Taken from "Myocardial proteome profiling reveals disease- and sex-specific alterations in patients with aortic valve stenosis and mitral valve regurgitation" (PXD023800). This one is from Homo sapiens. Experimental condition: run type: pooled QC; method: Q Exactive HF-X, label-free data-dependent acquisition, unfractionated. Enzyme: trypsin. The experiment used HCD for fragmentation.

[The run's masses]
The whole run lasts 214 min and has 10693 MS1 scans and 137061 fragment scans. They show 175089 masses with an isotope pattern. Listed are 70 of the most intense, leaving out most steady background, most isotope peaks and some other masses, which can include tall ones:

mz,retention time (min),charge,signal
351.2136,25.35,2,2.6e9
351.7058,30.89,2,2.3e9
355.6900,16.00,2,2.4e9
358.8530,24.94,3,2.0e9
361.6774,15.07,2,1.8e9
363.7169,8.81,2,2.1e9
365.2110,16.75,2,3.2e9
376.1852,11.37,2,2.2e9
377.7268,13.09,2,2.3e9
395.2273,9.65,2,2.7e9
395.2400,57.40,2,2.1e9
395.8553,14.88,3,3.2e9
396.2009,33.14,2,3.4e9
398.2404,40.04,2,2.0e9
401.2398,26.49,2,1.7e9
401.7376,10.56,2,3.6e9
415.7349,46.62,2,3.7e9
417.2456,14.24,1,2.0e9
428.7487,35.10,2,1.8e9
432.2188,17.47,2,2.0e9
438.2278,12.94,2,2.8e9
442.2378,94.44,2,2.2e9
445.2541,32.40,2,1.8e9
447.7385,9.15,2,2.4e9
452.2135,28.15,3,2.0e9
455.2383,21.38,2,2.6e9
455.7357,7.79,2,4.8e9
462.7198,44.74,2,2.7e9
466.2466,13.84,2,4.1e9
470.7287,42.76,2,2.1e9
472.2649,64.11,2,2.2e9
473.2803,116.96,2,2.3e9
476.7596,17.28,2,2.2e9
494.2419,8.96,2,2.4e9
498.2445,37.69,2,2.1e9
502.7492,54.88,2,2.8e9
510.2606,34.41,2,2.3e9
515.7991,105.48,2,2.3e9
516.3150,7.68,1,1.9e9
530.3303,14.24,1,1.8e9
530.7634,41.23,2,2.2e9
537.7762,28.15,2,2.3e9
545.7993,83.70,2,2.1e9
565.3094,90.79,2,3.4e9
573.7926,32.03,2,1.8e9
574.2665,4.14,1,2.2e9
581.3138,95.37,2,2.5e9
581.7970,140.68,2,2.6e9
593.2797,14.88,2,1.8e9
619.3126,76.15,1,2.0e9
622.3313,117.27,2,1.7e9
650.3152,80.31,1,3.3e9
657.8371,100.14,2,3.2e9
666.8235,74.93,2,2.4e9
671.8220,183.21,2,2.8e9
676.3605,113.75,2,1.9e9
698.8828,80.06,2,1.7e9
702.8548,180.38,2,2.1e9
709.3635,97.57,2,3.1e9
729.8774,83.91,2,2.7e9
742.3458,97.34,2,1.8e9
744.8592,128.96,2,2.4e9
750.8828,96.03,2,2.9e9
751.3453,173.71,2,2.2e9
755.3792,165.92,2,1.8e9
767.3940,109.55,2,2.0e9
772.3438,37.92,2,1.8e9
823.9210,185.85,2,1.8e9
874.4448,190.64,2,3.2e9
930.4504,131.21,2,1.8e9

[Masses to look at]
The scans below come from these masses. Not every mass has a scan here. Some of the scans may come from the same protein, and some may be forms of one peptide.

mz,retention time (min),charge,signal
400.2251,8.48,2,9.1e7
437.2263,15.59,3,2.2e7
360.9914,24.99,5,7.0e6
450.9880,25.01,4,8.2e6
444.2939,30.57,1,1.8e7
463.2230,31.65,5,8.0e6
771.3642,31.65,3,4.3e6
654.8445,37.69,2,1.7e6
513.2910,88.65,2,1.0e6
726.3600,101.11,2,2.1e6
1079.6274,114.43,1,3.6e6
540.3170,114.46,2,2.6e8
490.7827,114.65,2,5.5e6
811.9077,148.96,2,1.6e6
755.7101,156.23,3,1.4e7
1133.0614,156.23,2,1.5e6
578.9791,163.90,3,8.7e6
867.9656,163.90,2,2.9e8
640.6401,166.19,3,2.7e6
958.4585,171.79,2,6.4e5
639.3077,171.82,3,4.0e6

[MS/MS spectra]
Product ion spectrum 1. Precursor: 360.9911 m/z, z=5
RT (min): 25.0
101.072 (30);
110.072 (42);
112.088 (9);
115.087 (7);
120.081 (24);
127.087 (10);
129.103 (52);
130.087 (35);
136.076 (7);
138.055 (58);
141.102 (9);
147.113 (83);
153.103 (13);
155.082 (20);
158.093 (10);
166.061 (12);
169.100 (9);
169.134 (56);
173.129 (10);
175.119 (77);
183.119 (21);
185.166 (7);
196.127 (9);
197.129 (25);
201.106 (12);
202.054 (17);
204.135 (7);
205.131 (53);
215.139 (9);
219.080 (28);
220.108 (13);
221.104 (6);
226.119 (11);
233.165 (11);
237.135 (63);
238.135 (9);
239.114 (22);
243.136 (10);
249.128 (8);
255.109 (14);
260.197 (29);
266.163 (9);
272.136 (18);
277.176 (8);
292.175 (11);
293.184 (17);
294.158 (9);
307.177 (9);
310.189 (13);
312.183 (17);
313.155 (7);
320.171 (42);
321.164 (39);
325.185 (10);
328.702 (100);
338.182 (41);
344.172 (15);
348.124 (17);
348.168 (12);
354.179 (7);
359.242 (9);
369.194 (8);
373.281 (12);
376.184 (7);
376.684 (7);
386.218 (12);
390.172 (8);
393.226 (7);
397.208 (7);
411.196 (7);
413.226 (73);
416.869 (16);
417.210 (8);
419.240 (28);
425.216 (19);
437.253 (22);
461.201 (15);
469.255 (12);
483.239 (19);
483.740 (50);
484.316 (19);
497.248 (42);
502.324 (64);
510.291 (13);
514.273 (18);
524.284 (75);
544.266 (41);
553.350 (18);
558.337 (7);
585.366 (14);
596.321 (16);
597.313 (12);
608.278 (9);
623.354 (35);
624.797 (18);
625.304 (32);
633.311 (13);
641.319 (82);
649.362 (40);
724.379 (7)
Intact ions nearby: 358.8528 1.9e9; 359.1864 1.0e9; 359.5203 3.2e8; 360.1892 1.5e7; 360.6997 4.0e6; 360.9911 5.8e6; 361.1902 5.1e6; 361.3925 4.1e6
Best hit: VHTVVDRPQQPMTHR (confidence 99%)
Protein: BAG family molecular chaperone regulator 3 (BAG3, O95817)
Ion assignments: {"y1": 175.119, "y3": 413.226, "y4": 544.266, "y5": 641.319, "y5^2+": 321.164, "y10^2+": 633.311, "b2": 237.135, "b3": 338.182, "b4": 437.253, "y1-NH3": 158.093, "y6-H2O^2+": 376.184, "y6-NH3^2+": 376.684, "y10-NH3^2+": 624.797, "b3-H2O": 320.171, "b4-H2O": 419.240, "a3": 310.189, "PQQ internal": 354.179, "DRPQ internal": 497.248, "imm(Q)": 101.072, "imm(H)": 110.072, "imm(R-NH3)": 112.088}

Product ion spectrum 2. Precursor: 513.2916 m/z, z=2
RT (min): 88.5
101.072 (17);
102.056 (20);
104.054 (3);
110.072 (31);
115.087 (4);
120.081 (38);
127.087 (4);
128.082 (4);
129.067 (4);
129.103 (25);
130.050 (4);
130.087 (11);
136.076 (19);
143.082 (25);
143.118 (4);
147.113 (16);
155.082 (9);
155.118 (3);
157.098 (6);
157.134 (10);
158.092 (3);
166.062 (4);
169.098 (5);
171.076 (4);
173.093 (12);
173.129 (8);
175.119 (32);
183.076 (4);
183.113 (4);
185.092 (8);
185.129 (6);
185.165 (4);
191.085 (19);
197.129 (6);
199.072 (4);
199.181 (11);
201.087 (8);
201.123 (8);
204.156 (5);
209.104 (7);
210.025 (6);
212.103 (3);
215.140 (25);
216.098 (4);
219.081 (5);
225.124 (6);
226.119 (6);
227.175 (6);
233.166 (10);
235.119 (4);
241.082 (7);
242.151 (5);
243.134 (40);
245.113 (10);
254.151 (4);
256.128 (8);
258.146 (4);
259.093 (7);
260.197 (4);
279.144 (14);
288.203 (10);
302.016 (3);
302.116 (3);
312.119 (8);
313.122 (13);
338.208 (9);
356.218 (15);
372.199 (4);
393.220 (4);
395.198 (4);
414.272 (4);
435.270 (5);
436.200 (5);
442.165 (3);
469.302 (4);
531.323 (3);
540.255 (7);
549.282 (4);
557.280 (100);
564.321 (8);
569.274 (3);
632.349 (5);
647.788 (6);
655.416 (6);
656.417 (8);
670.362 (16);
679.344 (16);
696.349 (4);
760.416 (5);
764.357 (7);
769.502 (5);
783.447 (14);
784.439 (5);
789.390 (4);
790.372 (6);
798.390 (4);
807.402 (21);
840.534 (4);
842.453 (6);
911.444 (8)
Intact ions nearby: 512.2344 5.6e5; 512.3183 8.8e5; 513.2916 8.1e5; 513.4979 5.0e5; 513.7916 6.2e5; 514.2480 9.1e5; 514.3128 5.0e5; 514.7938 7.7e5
Best hit: ELLLPGNNR (confidence 95%)
Protein: Intercellular adhesion molecule 1 (ICAM1, P05362)
Ion assignments: {"y1": 175.119, "y5": 557.280, "y5^2+": 279.144, "y6": 670.362, "y7": 783.447, "b2": 243.134, "b3": 356.218, "b4": 469.302, "y1-NH3": 158.092, "y5-NH3": 540.255, "b2-H2O": 225.124, "b3-H2O": 338.208, "a1": 102.056, "a2": 215.140}

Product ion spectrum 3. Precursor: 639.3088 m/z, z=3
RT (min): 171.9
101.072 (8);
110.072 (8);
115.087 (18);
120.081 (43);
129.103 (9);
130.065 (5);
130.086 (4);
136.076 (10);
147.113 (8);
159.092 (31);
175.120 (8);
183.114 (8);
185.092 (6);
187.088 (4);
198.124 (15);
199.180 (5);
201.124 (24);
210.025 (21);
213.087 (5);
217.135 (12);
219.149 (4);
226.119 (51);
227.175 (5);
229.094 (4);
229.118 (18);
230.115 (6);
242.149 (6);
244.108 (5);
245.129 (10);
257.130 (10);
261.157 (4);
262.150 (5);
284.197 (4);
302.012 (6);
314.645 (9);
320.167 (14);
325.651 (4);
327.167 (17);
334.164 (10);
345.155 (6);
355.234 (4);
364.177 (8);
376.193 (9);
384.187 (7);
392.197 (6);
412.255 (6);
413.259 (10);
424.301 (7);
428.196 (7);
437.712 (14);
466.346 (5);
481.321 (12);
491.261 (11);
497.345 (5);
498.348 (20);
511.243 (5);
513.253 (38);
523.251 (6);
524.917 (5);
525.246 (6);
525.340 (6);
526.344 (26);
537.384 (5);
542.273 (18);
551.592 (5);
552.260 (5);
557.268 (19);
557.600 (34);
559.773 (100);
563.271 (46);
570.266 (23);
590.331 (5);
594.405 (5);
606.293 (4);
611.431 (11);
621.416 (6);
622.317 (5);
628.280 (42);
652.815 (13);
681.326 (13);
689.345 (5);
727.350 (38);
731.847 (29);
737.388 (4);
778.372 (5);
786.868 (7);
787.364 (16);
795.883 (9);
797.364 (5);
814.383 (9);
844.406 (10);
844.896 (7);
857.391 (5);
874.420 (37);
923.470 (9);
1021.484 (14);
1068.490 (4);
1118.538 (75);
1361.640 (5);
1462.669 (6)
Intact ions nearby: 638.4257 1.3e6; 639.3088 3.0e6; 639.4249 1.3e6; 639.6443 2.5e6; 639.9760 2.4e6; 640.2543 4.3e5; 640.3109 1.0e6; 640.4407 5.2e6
Best hit: IDPQTGWPFFVDHNSR (confidence 99%)
Protein: BAG family molecular chaperone regulator 3 (BAG3, O95817)
Ion assignments: {"y1": 175.120, "y2": 262.150, "y3": 376.193, "y4": 513.253, "y4^2+": 257.130, "y5": 628.280, "y5^2+": 314.645, "y6": 727.350, "y6^2+": 364.177, "y7": 874.420, "y7^2+": 437.712, "y8": 1021.484, "y8^2+": 511.243, "y9": 1118.538, "y9^2+": 559.773, "y10^2+": 652.815, "y11": 1361.640, "y11^2+": 681.326, "y12": 1462.669, "y12^2+": 731.847, "y13^2+": 795.883, "y14^2+": 844.406, "y14^3+": 563.271, "b2": 229.118, "y2-NH3": 245.129, "y7-NH3": 857.391, "y13-H2O^2+": 786.868, "y13-NH3^2+": 787.364, "a2": 201.124, "DP-CO internal": 185.092, "PQ-CO internal": 198.124, "DP internal": 213.087, "PQ internal": 226.119, "QT internal": 230.115, "GW internal": 244.108, "PQT internal": 327.167, "TGW internal": 345.155, "PQTG internal": 384.187, "PFF internal": 392.197, "PQTGW internal": 570.266, "PFFVD internal": 606.293, "imm(Q)": 101.072, "imm(H)": 110.072, "imm(F)": 120.081, "imm(W)": 159.092}

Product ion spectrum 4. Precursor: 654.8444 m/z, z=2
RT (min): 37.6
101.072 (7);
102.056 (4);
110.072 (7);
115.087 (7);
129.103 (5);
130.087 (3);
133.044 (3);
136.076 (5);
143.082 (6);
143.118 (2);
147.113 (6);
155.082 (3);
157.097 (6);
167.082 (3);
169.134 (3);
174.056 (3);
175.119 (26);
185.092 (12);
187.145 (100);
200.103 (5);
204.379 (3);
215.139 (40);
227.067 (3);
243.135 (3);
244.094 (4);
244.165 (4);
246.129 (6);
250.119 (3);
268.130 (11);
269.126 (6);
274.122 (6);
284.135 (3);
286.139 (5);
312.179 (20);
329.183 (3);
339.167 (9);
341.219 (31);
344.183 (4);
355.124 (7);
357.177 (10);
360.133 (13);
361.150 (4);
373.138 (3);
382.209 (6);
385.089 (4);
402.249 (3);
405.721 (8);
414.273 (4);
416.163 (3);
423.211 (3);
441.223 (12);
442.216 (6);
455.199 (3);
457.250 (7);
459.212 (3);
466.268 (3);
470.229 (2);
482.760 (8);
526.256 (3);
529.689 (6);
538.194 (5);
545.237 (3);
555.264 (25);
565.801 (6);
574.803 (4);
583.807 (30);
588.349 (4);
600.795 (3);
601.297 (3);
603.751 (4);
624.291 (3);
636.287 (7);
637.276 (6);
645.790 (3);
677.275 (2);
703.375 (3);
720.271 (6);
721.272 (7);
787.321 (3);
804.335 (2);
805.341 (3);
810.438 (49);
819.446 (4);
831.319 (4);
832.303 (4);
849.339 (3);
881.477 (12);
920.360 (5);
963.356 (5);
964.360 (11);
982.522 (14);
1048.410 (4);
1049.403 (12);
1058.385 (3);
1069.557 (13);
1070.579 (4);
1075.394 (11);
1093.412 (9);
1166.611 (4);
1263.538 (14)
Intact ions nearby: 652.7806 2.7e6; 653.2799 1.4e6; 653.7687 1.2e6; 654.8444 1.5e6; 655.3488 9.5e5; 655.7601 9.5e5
Best hit: AAPSTAPAEATPPK (confidence 99%)
Protein: BAG family molecular chaperone regulator 3 (BAG3, O95817)
Ion assignments: {"y1": 147.113, "y2": 244.165, "y3": 341.219, "y8": 810.438, "y8^2+": 405.721, "y9": 881.477, "y10": 982.522, "y11": 1069.557, "y12": 1166.611, "y12^2+": 583.807, "b2": 143.082, "y1-H2O": 129.103, "y1-NH3": 130.087, "y10-H2O^2+": 482.760, "y12-H2O^2+": 574.803, "a2": 115.087, "PST-H2O internal": 268.130, "PST internal": 286.139, "APST internal": 357.177, "PAEAT internal": 470.229, "imm(E)": 102.056}

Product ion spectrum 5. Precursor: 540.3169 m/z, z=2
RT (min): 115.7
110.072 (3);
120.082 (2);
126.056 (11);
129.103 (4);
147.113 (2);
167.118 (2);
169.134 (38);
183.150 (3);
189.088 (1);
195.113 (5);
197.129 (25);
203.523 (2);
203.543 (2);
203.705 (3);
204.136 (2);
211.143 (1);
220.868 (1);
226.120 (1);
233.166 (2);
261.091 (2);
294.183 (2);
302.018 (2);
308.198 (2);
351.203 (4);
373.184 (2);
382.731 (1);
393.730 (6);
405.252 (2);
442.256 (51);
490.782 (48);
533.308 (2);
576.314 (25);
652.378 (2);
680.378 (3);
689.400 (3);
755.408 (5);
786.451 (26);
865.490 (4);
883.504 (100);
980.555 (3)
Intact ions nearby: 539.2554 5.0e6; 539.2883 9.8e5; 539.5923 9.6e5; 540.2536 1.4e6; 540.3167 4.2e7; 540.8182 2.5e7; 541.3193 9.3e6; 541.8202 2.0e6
Best hit: VPPPLPQFGK (confidence 99%)
Protein: Creatine kinase S-type, mitochondrial (CKMT2, P17540)
Ion assignments: {"y1": 147.113, "y2": 204.136, "y3": 351.203, "y5": 576.314, "y6": 689.400, "y7": 786.451, "y7^2+": 393.730, "y8": 883.504, "y8^2+": 442.256, "y9": 980.555, "y9^2+": 490.782, "b2": 197.129, "b3": 294.183, "y1-H2O": 129.103, "a2": 169.134, "PP-CO internal": 167.118, "PL-CO internal": 183.150, "PP internal": 195.113, "PL internal": 211.143, "PQ internal": 226.120, "PPL internal": 308.198, "PPPL internal": 405.252, "PPLPQ internal": 533.308, "PPLPQF internal": 680.378, "imm(F)": 120.082}

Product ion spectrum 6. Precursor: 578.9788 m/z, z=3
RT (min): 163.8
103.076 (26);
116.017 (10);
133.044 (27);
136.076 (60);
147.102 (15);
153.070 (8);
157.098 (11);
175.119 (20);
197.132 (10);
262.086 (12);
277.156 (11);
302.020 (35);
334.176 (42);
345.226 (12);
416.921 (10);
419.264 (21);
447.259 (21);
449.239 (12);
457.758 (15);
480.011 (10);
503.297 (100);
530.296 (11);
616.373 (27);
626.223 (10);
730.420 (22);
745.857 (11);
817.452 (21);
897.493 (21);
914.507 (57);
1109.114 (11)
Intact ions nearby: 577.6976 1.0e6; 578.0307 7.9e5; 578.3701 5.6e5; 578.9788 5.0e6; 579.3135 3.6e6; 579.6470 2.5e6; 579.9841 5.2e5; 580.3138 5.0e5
Best hit: LGYILTC(cam)PSNLGTGLR (confidence 99%)
Protein: Creatine kinase S-type, mitochondrial (CKMT2, P17540) (or a close relative)
Ion assignments: {"y1": 175.119, "y3": 345.226, "y5": 503.297, "y6": 616.373, "y7": 730.420, "y8": 817.452, "y9": 914.507, "y9^2+": 457.758, "b3": 334.176, "b4": 447.259, "y9-NH3^2+": 449.239, "a4": 419.264, "TC(cam) internal": 262.086, "YI internal": 277.156, "imm(C(cam))": 133.044, "imm(Y)": 136.076}

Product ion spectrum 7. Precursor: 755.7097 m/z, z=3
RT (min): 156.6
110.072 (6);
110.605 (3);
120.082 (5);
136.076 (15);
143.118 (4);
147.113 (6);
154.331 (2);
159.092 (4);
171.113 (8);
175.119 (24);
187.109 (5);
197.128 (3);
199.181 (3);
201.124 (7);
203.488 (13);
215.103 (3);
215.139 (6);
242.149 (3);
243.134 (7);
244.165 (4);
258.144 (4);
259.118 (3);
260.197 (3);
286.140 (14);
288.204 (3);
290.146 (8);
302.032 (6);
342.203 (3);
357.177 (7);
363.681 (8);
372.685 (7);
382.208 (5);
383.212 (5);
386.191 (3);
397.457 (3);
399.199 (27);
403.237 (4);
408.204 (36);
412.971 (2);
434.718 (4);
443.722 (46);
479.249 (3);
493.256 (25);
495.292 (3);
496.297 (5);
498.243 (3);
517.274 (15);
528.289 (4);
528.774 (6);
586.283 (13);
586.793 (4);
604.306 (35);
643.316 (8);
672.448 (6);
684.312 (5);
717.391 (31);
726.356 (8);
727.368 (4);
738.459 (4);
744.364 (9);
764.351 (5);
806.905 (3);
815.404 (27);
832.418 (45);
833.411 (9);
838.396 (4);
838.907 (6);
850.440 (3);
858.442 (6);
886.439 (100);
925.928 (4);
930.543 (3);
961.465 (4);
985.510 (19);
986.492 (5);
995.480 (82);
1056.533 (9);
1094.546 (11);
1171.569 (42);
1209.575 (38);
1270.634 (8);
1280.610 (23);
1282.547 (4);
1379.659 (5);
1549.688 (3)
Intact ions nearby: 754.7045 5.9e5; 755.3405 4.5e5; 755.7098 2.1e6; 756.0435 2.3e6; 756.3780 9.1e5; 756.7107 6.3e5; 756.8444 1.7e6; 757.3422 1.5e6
Best hit: RGTGGVDTAAVADVYDISNIDR (confidence 99%)
Protein: Creatine kinase S-type, mitochondrial (CKMT2, P17540)
Ion assignments: {"y1": 175.119, "y2": 290.146, "y4": 517.274, "y5": 604.306, "y6": 717.391, "y7": 832.418, "y8": 995.480, "y8^2+": 498.243, "y9": 1094.546, "y10": 1209.575, "y11": 1280.610, "b6": 528.289, "b7": 643.316, "b8": 744.364, "b8^2+": 372.685, "b9": 815.404, "b9^2+": 408.204, "b10": 886.439, "b10^2+": 443.722, "b11": 985.510, "b11^2+": 493.256, "b12": 1056.533, "b12^2+": 528.774, "b13": 1171.569, "b13^2+": 586.283, "b14": 1270.634, "b8-H2O": 726.356, "b8-H2O^2+": 363.681, "b9-H2O^2+": 399.199, "b10-H2O^2+": 434.718, "a10": 858.442, "AV-CO internal": 143.118, "AV internal": 171.113, "VD-CO internal": 187.109, "IS internal": 201.124, "VD internal": 215.103, "AAV internal": 242.149, "VAD internal": 286.140, "AVAD internal": 357.177, "imm(Y)": 136.076}

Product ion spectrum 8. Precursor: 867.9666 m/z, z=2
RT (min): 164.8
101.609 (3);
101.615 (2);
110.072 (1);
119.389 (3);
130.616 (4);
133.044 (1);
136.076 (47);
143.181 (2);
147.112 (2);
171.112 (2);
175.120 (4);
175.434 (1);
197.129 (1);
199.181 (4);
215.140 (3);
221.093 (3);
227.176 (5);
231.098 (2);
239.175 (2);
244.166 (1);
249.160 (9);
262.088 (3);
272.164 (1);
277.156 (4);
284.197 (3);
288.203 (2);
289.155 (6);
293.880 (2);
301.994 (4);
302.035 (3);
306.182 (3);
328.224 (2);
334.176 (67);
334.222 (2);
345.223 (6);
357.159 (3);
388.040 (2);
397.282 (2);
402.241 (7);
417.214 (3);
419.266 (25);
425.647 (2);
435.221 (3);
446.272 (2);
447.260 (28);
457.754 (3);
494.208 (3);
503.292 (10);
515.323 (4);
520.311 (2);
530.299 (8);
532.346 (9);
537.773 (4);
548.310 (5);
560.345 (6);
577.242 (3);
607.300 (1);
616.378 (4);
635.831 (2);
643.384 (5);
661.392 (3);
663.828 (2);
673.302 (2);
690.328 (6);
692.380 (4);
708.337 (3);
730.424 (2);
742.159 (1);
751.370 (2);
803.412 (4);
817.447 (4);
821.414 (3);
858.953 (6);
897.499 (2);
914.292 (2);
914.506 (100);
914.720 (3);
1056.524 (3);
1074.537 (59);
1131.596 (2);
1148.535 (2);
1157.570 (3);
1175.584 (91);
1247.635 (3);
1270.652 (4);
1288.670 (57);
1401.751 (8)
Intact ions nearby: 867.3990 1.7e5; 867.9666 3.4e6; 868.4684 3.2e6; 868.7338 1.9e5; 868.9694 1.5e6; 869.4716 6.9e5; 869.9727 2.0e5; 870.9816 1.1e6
The same neutral mass as scan 6, in a different charge state. Shared peaks include that scan's y1, y3, y5, y6, y7, y8, y9 and y9^2+.
Best hit: LGYILTC(cam)PSNLGTGLR (confidence 99%)
Protein: Creatine kinase S-type, mitochondrial (CKMT2, P17540) (or a close relative)
Ion assignments: {"y1": 175.120, "y2": 288.203, "y3": 345.223, "y4": 446.272, "y5": 503.292, "y6": 616.378, "y7": 730.424, "y8": 817.447, "y9": 914.506, "y9^2+": 457.754, "y10": 1074.537, "y10^2+": 537.773, "y11": 1175.584, "y12": 1288.670, "y13": 1401.751, "b2": 171.112, "b3": 334.176, "b4": 447.260, "b5": 560.345, "b6": 661.392, "y10-H2O": 1056.524, "y11-H2O": 1157.570, "y12-H2O": 1270.652, "y12-H2O^2+": 635.831, "y13-H2O^2+": 692.380, "b6-H2O": 643.384, "b7-H2O": 803.412, "a3": 306.182, "a4": 419.266, "a5": 532.346, "parent-H2O^2+": 858.953, "LT-H2O internal": 197.129, "IL-CO internal": 199.181, "LT internal": 215.140, "GY internal": 221.093, "IL internal": 227.176, "YI-CO internal": 249.160, "TC(cam) internal": 262.088, "YI internal": 277.156, "ILT internal": 328.224, "imm(C(cam))": 133.044, "imm(Y)": 136.076}

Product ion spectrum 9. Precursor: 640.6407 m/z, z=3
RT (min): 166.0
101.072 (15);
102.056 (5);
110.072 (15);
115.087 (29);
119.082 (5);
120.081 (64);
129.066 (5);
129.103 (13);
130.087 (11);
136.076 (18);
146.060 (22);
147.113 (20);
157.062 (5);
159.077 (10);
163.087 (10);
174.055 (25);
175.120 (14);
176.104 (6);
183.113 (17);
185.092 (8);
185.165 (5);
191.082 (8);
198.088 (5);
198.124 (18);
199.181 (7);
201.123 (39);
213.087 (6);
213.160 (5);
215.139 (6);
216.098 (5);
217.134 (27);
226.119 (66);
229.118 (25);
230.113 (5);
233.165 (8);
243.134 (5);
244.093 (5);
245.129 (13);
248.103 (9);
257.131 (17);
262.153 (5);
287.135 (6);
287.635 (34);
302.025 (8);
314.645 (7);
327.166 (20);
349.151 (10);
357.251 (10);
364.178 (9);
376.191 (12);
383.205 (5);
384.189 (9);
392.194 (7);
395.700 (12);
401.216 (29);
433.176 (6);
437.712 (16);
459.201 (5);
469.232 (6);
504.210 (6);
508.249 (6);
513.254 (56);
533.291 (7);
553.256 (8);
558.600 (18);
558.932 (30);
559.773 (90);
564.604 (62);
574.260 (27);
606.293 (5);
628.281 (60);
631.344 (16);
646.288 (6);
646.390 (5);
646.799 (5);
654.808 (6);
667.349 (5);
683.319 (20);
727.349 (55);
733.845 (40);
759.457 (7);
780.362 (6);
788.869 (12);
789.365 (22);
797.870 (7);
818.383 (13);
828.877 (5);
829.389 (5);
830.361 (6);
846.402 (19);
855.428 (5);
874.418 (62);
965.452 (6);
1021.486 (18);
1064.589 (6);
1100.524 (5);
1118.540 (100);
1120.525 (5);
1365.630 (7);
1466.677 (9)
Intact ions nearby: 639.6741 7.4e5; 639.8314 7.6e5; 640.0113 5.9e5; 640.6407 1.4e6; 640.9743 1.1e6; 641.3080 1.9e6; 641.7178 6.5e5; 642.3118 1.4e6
Against scan 3, the neutral mass is about 4.00 Da heavier. Recurring here: that scan's y5^2+, y6, y6^2+, y7, y7^2+, y8, y9 and y9^2+. Moved by the same mass, divided by the ion's charge: scan 3's y10^2+ to 654.808, y11 to 1365.630, y11^2+ to 683.319, y12 to 1466.677, y12^2+ to 733.845.
Best hit: IDPQTGW(kyn)PFFVDHNSR (confidence 90%)
Protein: BAG family molecular chaperone regulator 3 (BAG3, O95817)
Ion assignments: {"y1": 175.120, "y2": 262.153, "y3": 376.191, "y4": 513.254, "y4^2+": 257.131, "y5": 628.281, "y5^2+": 314.645, "y6": 727.349, "y6^2+": 364.178, "y7": 874.418, "y7^2+": 437.712, "y8": 1021.486, "y9": 1118.540, "y9^2+": 559.773, "y10^2+": 654.808, "y11": 1365.630, "y11^2+": 683.319, "y12": 1466.677, "y12^2+": 733.845, "y13^2+": 797.870, "y14^2+": 846.402, "y14^3+": 564.604, "b2": 229.118, "y9-H2O": 1100.524, "y13-H2O^2+": 788.869, "y13-NH3^2+": 789.365, "a2": 201.123, "TG internal": 159.077, "DP-CO internal": 185.092, "PQ-CO internal": 198.124, "DP internal": 213.087, "PF-CO internal": 217.134, "PQ internal": 226.119, "QT internal": 230.113, "PF internal": 245.129, "GW(kyn) internal": 248.103, "QTG internal": 287.135, "PQT internal": 327.166, "TGW(kyn) internal": 349.151, "PQTG internal": 384.189, "PFF internal": 392.194, "PQTGW(kyn) internal": 574.260, "PFFVD internal": 606.293, "imm(Q)": 101.072, "imm(H)": 110.072, "imm(F)": 120.081}

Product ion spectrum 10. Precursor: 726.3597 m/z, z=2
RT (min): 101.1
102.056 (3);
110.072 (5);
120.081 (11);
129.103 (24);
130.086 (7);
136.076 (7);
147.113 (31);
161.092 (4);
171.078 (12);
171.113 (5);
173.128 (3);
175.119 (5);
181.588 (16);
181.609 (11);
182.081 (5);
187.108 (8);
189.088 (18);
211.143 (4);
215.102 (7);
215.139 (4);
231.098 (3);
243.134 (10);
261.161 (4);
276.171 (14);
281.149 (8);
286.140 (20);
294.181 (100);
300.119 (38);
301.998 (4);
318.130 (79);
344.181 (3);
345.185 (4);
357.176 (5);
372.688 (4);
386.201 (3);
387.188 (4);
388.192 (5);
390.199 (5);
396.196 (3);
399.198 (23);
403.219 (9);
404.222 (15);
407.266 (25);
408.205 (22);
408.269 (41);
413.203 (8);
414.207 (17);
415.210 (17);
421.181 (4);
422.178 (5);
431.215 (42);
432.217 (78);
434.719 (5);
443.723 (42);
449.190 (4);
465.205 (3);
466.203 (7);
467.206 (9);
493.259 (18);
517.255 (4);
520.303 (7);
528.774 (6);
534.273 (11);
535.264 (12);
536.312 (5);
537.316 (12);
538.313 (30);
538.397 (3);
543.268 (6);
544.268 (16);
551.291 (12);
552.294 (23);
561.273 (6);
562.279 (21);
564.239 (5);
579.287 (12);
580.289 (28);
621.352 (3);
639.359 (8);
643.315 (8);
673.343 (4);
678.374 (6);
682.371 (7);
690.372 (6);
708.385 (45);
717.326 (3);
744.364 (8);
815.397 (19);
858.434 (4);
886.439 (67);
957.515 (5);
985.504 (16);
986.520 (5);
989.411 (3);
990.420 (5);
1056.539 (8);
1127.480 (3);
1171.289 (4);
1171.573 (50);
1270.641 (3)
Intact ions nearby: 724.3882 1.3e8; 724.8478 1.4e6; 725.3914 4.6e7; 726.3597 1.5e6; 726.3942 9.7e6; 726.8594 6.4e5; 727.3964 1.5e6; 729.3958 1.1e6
Against scan 7, this peptide measures about 813.40 Da lighter. The peaks in common include that scan's b10, b10^2+, b11, b11^2+, b12, b12^2+, b13 and b14. Moved by the same mass: scan 7's y8 to 182.081 (y1 here), y9 to 281.149 (y2 here).
Best hit: RGTGGVDTAAVADVY (confidence 99%)
Protein: Creatine kinase S-type, mitochondrial (CKMT2, P17540)
Ion assignments: {"y1": 182.081, "y2": 281.149, "b7": 643.315, "b8": 744.364, "b8^2+": 372.688, "b9": 815.397, "b9^2+": 408.205, "b10": 886.439, "b10^2+": 443.723, "b11": 985.504, "b11^2+": 493.259, "b12": 1056.539, "b12^2+": 528.774, "b13": 1171.573, "b14": 1270.641, "b9-H2O^2+": 399.198, "b10-H2O^2+": 434.719, "a11": 957.515, "VAD internal": 286.140, "AVAD internal": 357.176, "VDTA internal": 387.188, "imm(Y)": 136.076}

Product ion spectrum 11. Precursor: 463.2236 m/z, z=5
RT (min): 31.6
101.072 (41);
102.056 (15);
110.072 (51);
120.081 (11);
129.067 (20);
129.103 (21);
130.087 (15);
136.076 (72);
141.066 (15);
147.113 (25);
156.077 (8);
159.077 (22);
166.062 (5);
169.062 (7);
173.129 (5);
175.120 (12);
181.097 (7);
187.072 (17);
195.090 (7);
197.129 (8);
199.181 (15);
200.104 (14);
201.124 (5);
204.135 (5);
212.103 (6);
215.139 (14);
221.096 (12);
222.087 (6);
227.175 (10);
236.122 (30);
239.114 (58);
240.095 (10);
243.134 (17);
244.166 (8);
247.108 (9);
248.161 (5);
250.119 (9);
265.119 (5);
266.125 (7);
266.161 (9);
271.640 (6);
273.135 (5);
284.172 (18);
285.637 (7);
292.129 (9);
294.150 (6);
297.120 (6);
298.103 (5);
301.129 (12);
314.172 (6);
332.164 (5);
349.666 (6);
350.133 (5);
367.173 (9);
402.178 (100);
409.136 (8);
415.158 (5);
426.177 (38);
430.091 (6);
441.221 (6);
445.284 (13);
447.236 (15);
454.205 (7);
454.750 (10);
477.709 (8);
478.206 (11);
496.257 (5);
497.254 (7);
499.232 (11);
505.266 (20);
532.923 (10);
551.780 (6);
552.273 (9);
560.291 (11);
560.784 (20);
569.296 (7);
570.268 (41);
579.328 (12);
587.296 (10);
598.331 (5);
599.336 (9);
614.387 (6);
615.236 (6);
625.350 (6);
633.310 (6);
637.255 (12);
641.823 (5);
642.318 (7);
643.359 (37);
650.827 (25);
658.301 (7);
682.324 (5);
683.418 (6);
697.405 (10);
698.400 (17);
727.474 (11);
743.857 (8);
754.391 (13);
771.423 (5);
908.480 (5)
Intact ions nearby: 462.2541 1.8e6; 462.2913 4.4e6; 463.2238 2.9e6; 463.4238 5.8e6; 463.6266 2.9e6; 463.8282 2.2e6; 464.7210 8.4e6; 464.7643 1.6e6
Best hit: THYPAQQGEYQTHQPVYHK (confidence 99%)
Protein: BAG family molecular chaperone regulator 3 (BAG3, O95817)
Ion assignments: {"y1": 147.113, "y2": 284.172, "y3": 447.236, "y5": 643.359, "y6": 771.423, "y7": 908.480, "y8^2+": 505.266, "y9^2+": 569.296, "y10^2+": 650.827, "y12^2+": 743.857, "b2": 239.114, "b3": 402.178, "b4": 499.232, "b4^2+": 250.119, "b5": 570.268, "b5^2+": 285.637, "b6^2+": 349.666, "y1-H2O": 129.103, "y1-NH3": 130.087, "y2-H2O": 266.161, "y6-NH3": 754.391, "y8-H2O^2+": 496.257, "y9-H2O^2+": 560.291, "y9-NH3^2+": 560.784, "y10-H2O^2+": 641.823, "y10-NH3^2+": 642.318, "GE-CO internal": 159.077, "GE-H2O internal": 169.062, "GE internal": 187.072, "PV internal": 197.129, "AQ internal": 200.104, "HQ internal": 266.125, "HY-CO internal": 273.135, "YQ internal": 292.129, "HY internal": 301.129, "YPA internal": 332.164, "GEY internal": 350.133, "QTH internal": 367.173, "PVYH internal": 497.254, "imm(Q)": 101.072, "imm(E)": 102.056, "imm(H)": 110.072, "imm(Y)": 136.076}

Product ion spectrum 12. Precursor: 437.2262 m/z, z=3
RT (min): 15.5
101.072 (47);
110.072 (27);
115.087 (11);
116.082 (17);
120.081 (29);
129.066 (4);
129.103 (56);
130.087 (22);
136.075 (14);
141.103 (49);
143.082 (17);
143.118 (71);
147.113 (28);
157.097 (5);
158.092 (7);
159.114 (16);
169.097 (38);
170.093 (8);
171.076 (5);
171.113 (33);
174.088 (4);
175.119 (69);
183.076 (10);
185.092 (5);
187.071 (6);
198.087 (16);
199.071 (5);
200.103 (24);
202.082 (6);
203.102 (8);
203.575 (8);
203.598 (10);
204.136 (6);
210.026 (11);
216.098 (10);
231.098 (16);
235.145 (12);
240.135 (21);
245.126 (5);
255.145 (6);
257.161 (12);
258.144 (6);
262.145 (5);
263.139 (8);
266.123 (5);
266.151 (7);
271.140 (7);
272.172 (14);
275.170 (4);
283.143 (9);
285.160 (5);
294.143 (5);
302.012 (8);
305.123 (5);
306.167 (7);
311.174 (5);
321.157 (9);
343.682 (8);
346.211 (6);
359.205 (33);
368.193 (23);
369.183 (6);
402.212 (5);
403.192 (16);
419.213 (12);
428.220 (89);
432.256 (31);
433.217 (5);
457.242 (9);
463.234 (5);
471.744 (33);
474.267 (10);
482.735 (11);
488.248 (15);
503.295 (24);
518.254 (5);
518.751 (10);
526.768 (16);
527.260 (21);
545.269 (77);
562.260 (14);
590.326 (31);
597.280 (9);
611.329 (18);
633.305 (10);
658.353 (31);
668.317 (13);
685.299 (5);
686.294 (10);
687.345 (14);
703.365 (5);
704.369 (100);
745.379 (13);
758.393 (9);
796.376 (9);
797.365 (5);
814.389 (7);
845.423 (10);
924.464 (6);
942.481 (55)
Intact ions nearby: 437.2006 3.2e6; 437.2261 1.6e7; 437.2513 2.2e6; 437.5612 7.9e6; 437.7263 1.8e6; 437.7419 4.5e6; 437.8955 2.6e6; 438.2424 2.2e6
Best hit: PAAQPSFHQAQK (confidence 99%)
Protein: BAG family molecular chaperone regulator 3 (BAG3, O95817)
Ion assignments: {"y1": 147.113, "y2": 275.170, "y3": 346.211, "y4": 474.267, "y5": 611.329, "y5^2+": 306.167, "y6": 758.393, "y7": 845.423, "y8": 942.481, "y8^2+": 471.744, "b2": 169.097, "b3": 240.135, "b4": 368.193, "b9^2+": 482.735, "b10^2+": 518.254, "y1-H2O": 129.103, "y1-NH3": 130.087, "y2-H2O": 257.161, "y2-NH3": 258.144, "y4-NH3": 457.242, "y8-H2O": 924.464, "y8-NH3^2+": 463.234, "y9-H2O^2+": 526.768, "y9-NH3^2+": 527.260, "a2": 141.103, "AAQ internal": 271.140, "PSFHQ internal": 597.280, "PSFHQA internal": 668.317, "imm(Q)": 101.072, "imm(H)": 110.072, "imm(F)": 120.081}

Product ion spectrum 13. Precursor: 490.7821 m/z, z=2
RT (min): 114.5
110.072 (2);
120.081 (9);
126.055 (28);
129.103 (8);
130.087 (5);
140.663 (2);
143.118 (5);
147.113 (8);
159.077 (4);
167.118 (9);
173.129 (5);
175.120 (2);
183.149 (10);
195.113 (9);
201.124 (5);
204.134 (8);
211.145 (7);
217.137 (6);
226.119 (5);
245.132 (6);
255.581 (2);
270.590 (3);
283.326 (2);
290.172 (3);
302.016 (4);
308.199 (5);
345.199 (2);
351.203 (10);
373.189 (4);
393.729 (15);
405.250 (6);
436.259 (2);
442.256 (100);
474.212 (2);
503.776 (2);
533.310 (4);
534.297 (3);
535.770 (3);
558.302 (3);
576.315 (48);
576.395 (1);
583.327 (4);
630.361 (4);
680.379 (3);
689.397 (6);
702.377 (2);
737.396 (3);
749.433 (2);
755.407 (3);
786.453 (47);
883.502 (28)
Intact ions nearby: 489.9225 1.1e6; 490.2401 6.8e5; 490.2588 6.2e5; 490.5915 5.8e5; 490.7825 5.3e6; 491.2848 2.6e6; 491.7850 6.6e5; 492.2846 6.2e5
Relative to scan 5, this peptide measures about 99.07 Da lighter. Shared peaks include scan 5's y2, y3, y5, y6, y7, y7^2+, y8 and y8^2+. Shifted by that mass: scan 5's b3 to 195.113 (b2 here).
Best hit: PPPLPQFGK (confidence 99%)
Protein: Creatine kinase S-type, mitochondrial (CKMT2, P17540)
Ion assignments: {"y1": 147.113, "y2": 204.134, "y3": 351.203, "y5": 576.315, "y6": 689.397, "y6^2+": 345.199, "y7": 786.453, "y7^2+": 393.729, "y8": 883.502, "y8^2+": 442.256, "b2": 195.113, "b4": 405.250, "b6": 630.361, "y1-H2O": 129.103, "y1-NH3": 130.087, "a2": 167.118, "PL-CO internal": 183.149, "PL internal": 211.145, "PQ internal": 226.119, "PPL internal": 308.199, "PQF internal": 373.189, "PLPQ internal": 436.259, "PPLPQ internal": 533.310, "PLPQF internal": 583.327, "PPLPQF internal": 680.379, "imm(F)": 120.081}

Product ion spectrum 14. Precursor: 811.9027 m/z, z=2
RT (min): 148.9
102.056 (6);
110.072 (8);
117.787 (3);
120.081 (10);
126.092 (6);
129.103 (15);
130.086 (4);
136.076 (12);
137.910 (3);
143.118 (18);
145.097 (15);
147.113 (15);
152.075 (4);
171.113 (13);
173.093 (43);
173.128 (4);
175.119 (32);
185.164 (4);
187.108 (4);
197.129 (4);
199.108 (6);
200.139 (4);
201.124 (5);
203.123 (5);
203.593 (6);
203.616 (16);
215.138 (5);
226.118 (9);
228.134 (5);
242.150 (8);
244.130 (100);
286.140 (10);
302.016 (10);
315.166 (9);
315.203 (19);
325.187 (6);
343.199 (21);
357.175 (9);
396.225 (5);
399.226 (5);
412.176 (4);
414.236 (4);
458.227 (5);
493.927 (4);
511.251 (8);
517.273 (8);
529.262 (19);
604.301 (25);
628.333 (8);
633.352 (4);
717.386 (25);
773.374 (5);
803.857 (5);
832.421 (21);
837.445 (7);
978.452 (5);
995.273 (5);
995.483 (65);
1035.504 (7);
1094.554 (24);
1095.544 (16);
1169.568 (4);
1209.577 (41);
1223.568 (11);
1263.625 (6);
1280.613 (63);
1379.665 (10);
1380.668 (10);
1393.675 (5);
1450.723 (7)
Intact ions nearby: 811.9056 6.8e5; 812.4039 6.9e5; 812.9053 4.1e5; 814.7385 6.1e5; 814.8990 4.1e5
Against scan 7, this peptide measures about 642.32 Da lighter. Recurring here: scan 7's y4, y5, y6, y7, y8, y9, y10 and y11. Shifted by that mass: scan 7's b9 to 173.093 (b2 here), b10 to 244.130 (b3 here), b11 to 343.199 (b4 here), b13 to 529.262 (b6 here).
Best hit: TAAVADVYDISNIDR (confidence 99%)
Protein: Creatine kinase S-type, mitochondrial (CKMT2, P17540)
Ion assignments: {"y1": 175.119, "y4": 517.273, "y5": 604.301, "y6": 717.386, "y7": 832.421, "y8": 995.483, "y9": 1094.554, "y10": 1209.577, "y11": 1280.613, "y13": 1450.723, "b2": 173.093, "b3": 244.130, "b4": 343.199, "b5": 414.236, "b6": 529.262, "b7": 628.333, "y8-NH3": 978.452, "b3-H2O": 226.118, "b4-H2O": 325.187, "b5-H2O": 396.225, "b6-H2O": 511.251, "a2": 145.097, "a4": 315.203, "AV-CO internal": 143.118, "AV internal": 171.113, "IS-CO internal": 173.128, "NI-CO internal": 200.139, "IS internal": 201.124, "NI internal": 228.134, "AAV internal": 242.150, "VAD internal": 286.140, "ISN internal": 315.166, "AVAD internal": 357.175, "imm(Y)": 136.076}

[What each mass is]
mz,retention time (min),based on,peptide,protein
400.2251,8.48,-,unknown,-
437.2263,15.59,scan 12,PAAQPSFHQAQK,BAG3
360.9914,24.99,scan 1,VHTVVDRPQQPMTHR,BAG3
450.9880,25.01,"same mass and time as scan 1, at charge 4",VHTVVDRPQQPMTHR,BAG3
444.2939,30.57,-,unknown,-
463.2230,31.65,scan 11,THYPAQQGEYQTHQPVYHK,BAG3
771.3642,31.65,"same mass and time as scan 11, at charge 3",THYPAQQGEYQTHQPVYHK,BAG3
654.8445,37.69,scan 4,AAPSTAPAEATPPK,BAG3
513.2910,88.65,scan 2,ELLLPGNNR,ICAM1
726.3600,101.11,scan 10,RGTGGVDTAAVADVY,CKMT2
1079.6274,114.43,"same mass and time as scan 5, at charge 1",VPPPLPQFGK,CKMT2
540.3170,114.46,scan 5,VPPPLPQFGK,CKMT2
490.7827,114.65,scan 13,PPPLPQFGK,CKMT2
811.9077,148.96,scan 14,TAAVADVYDISNIDR,CKMT2
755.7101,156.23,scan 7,RGTGGVDTAAVADVYDISNIDR,CKMT2
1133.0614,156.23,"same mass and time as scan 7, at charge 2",RGTGGVDTAAVADVYDISNIDR,CKMT2
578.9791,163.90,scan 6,LGYILTC(cam)PSNLGTGLR,CKMT2 (or a close relative)
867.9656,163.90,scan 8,LGYILTC(cam)PSNLGTGLR,CKMT2 (or a close relative)
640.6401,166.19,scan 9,IDPQTGW(kyn)PFFVDHNSR,BAG3
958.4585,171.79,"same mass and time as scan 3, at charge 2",IDPQTGWPFFVDHNSR,BAG3
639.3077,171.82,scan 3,IDPQTGWPFFVDHNSR,BAG3

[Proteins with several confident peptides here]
- Scans 1, 3, 4, 9, 11 and 12: 5 peptides of BAG family molecular chaperone regulator 3 (BAG3, O95817). These scans cover residues 30-45, 219-249, 295-309 and 396-409 of its 575 residues.
- Scans 5, 6, 7, 8, 10, 13 and 14: 6 peptides of Creatine kinase S-type, mitochondrial (CKMT2, P17540). These scans cover residues 311-326, 354-375 and 409-418 of its 419 residues. 1 of the peptides could also come from a close relative.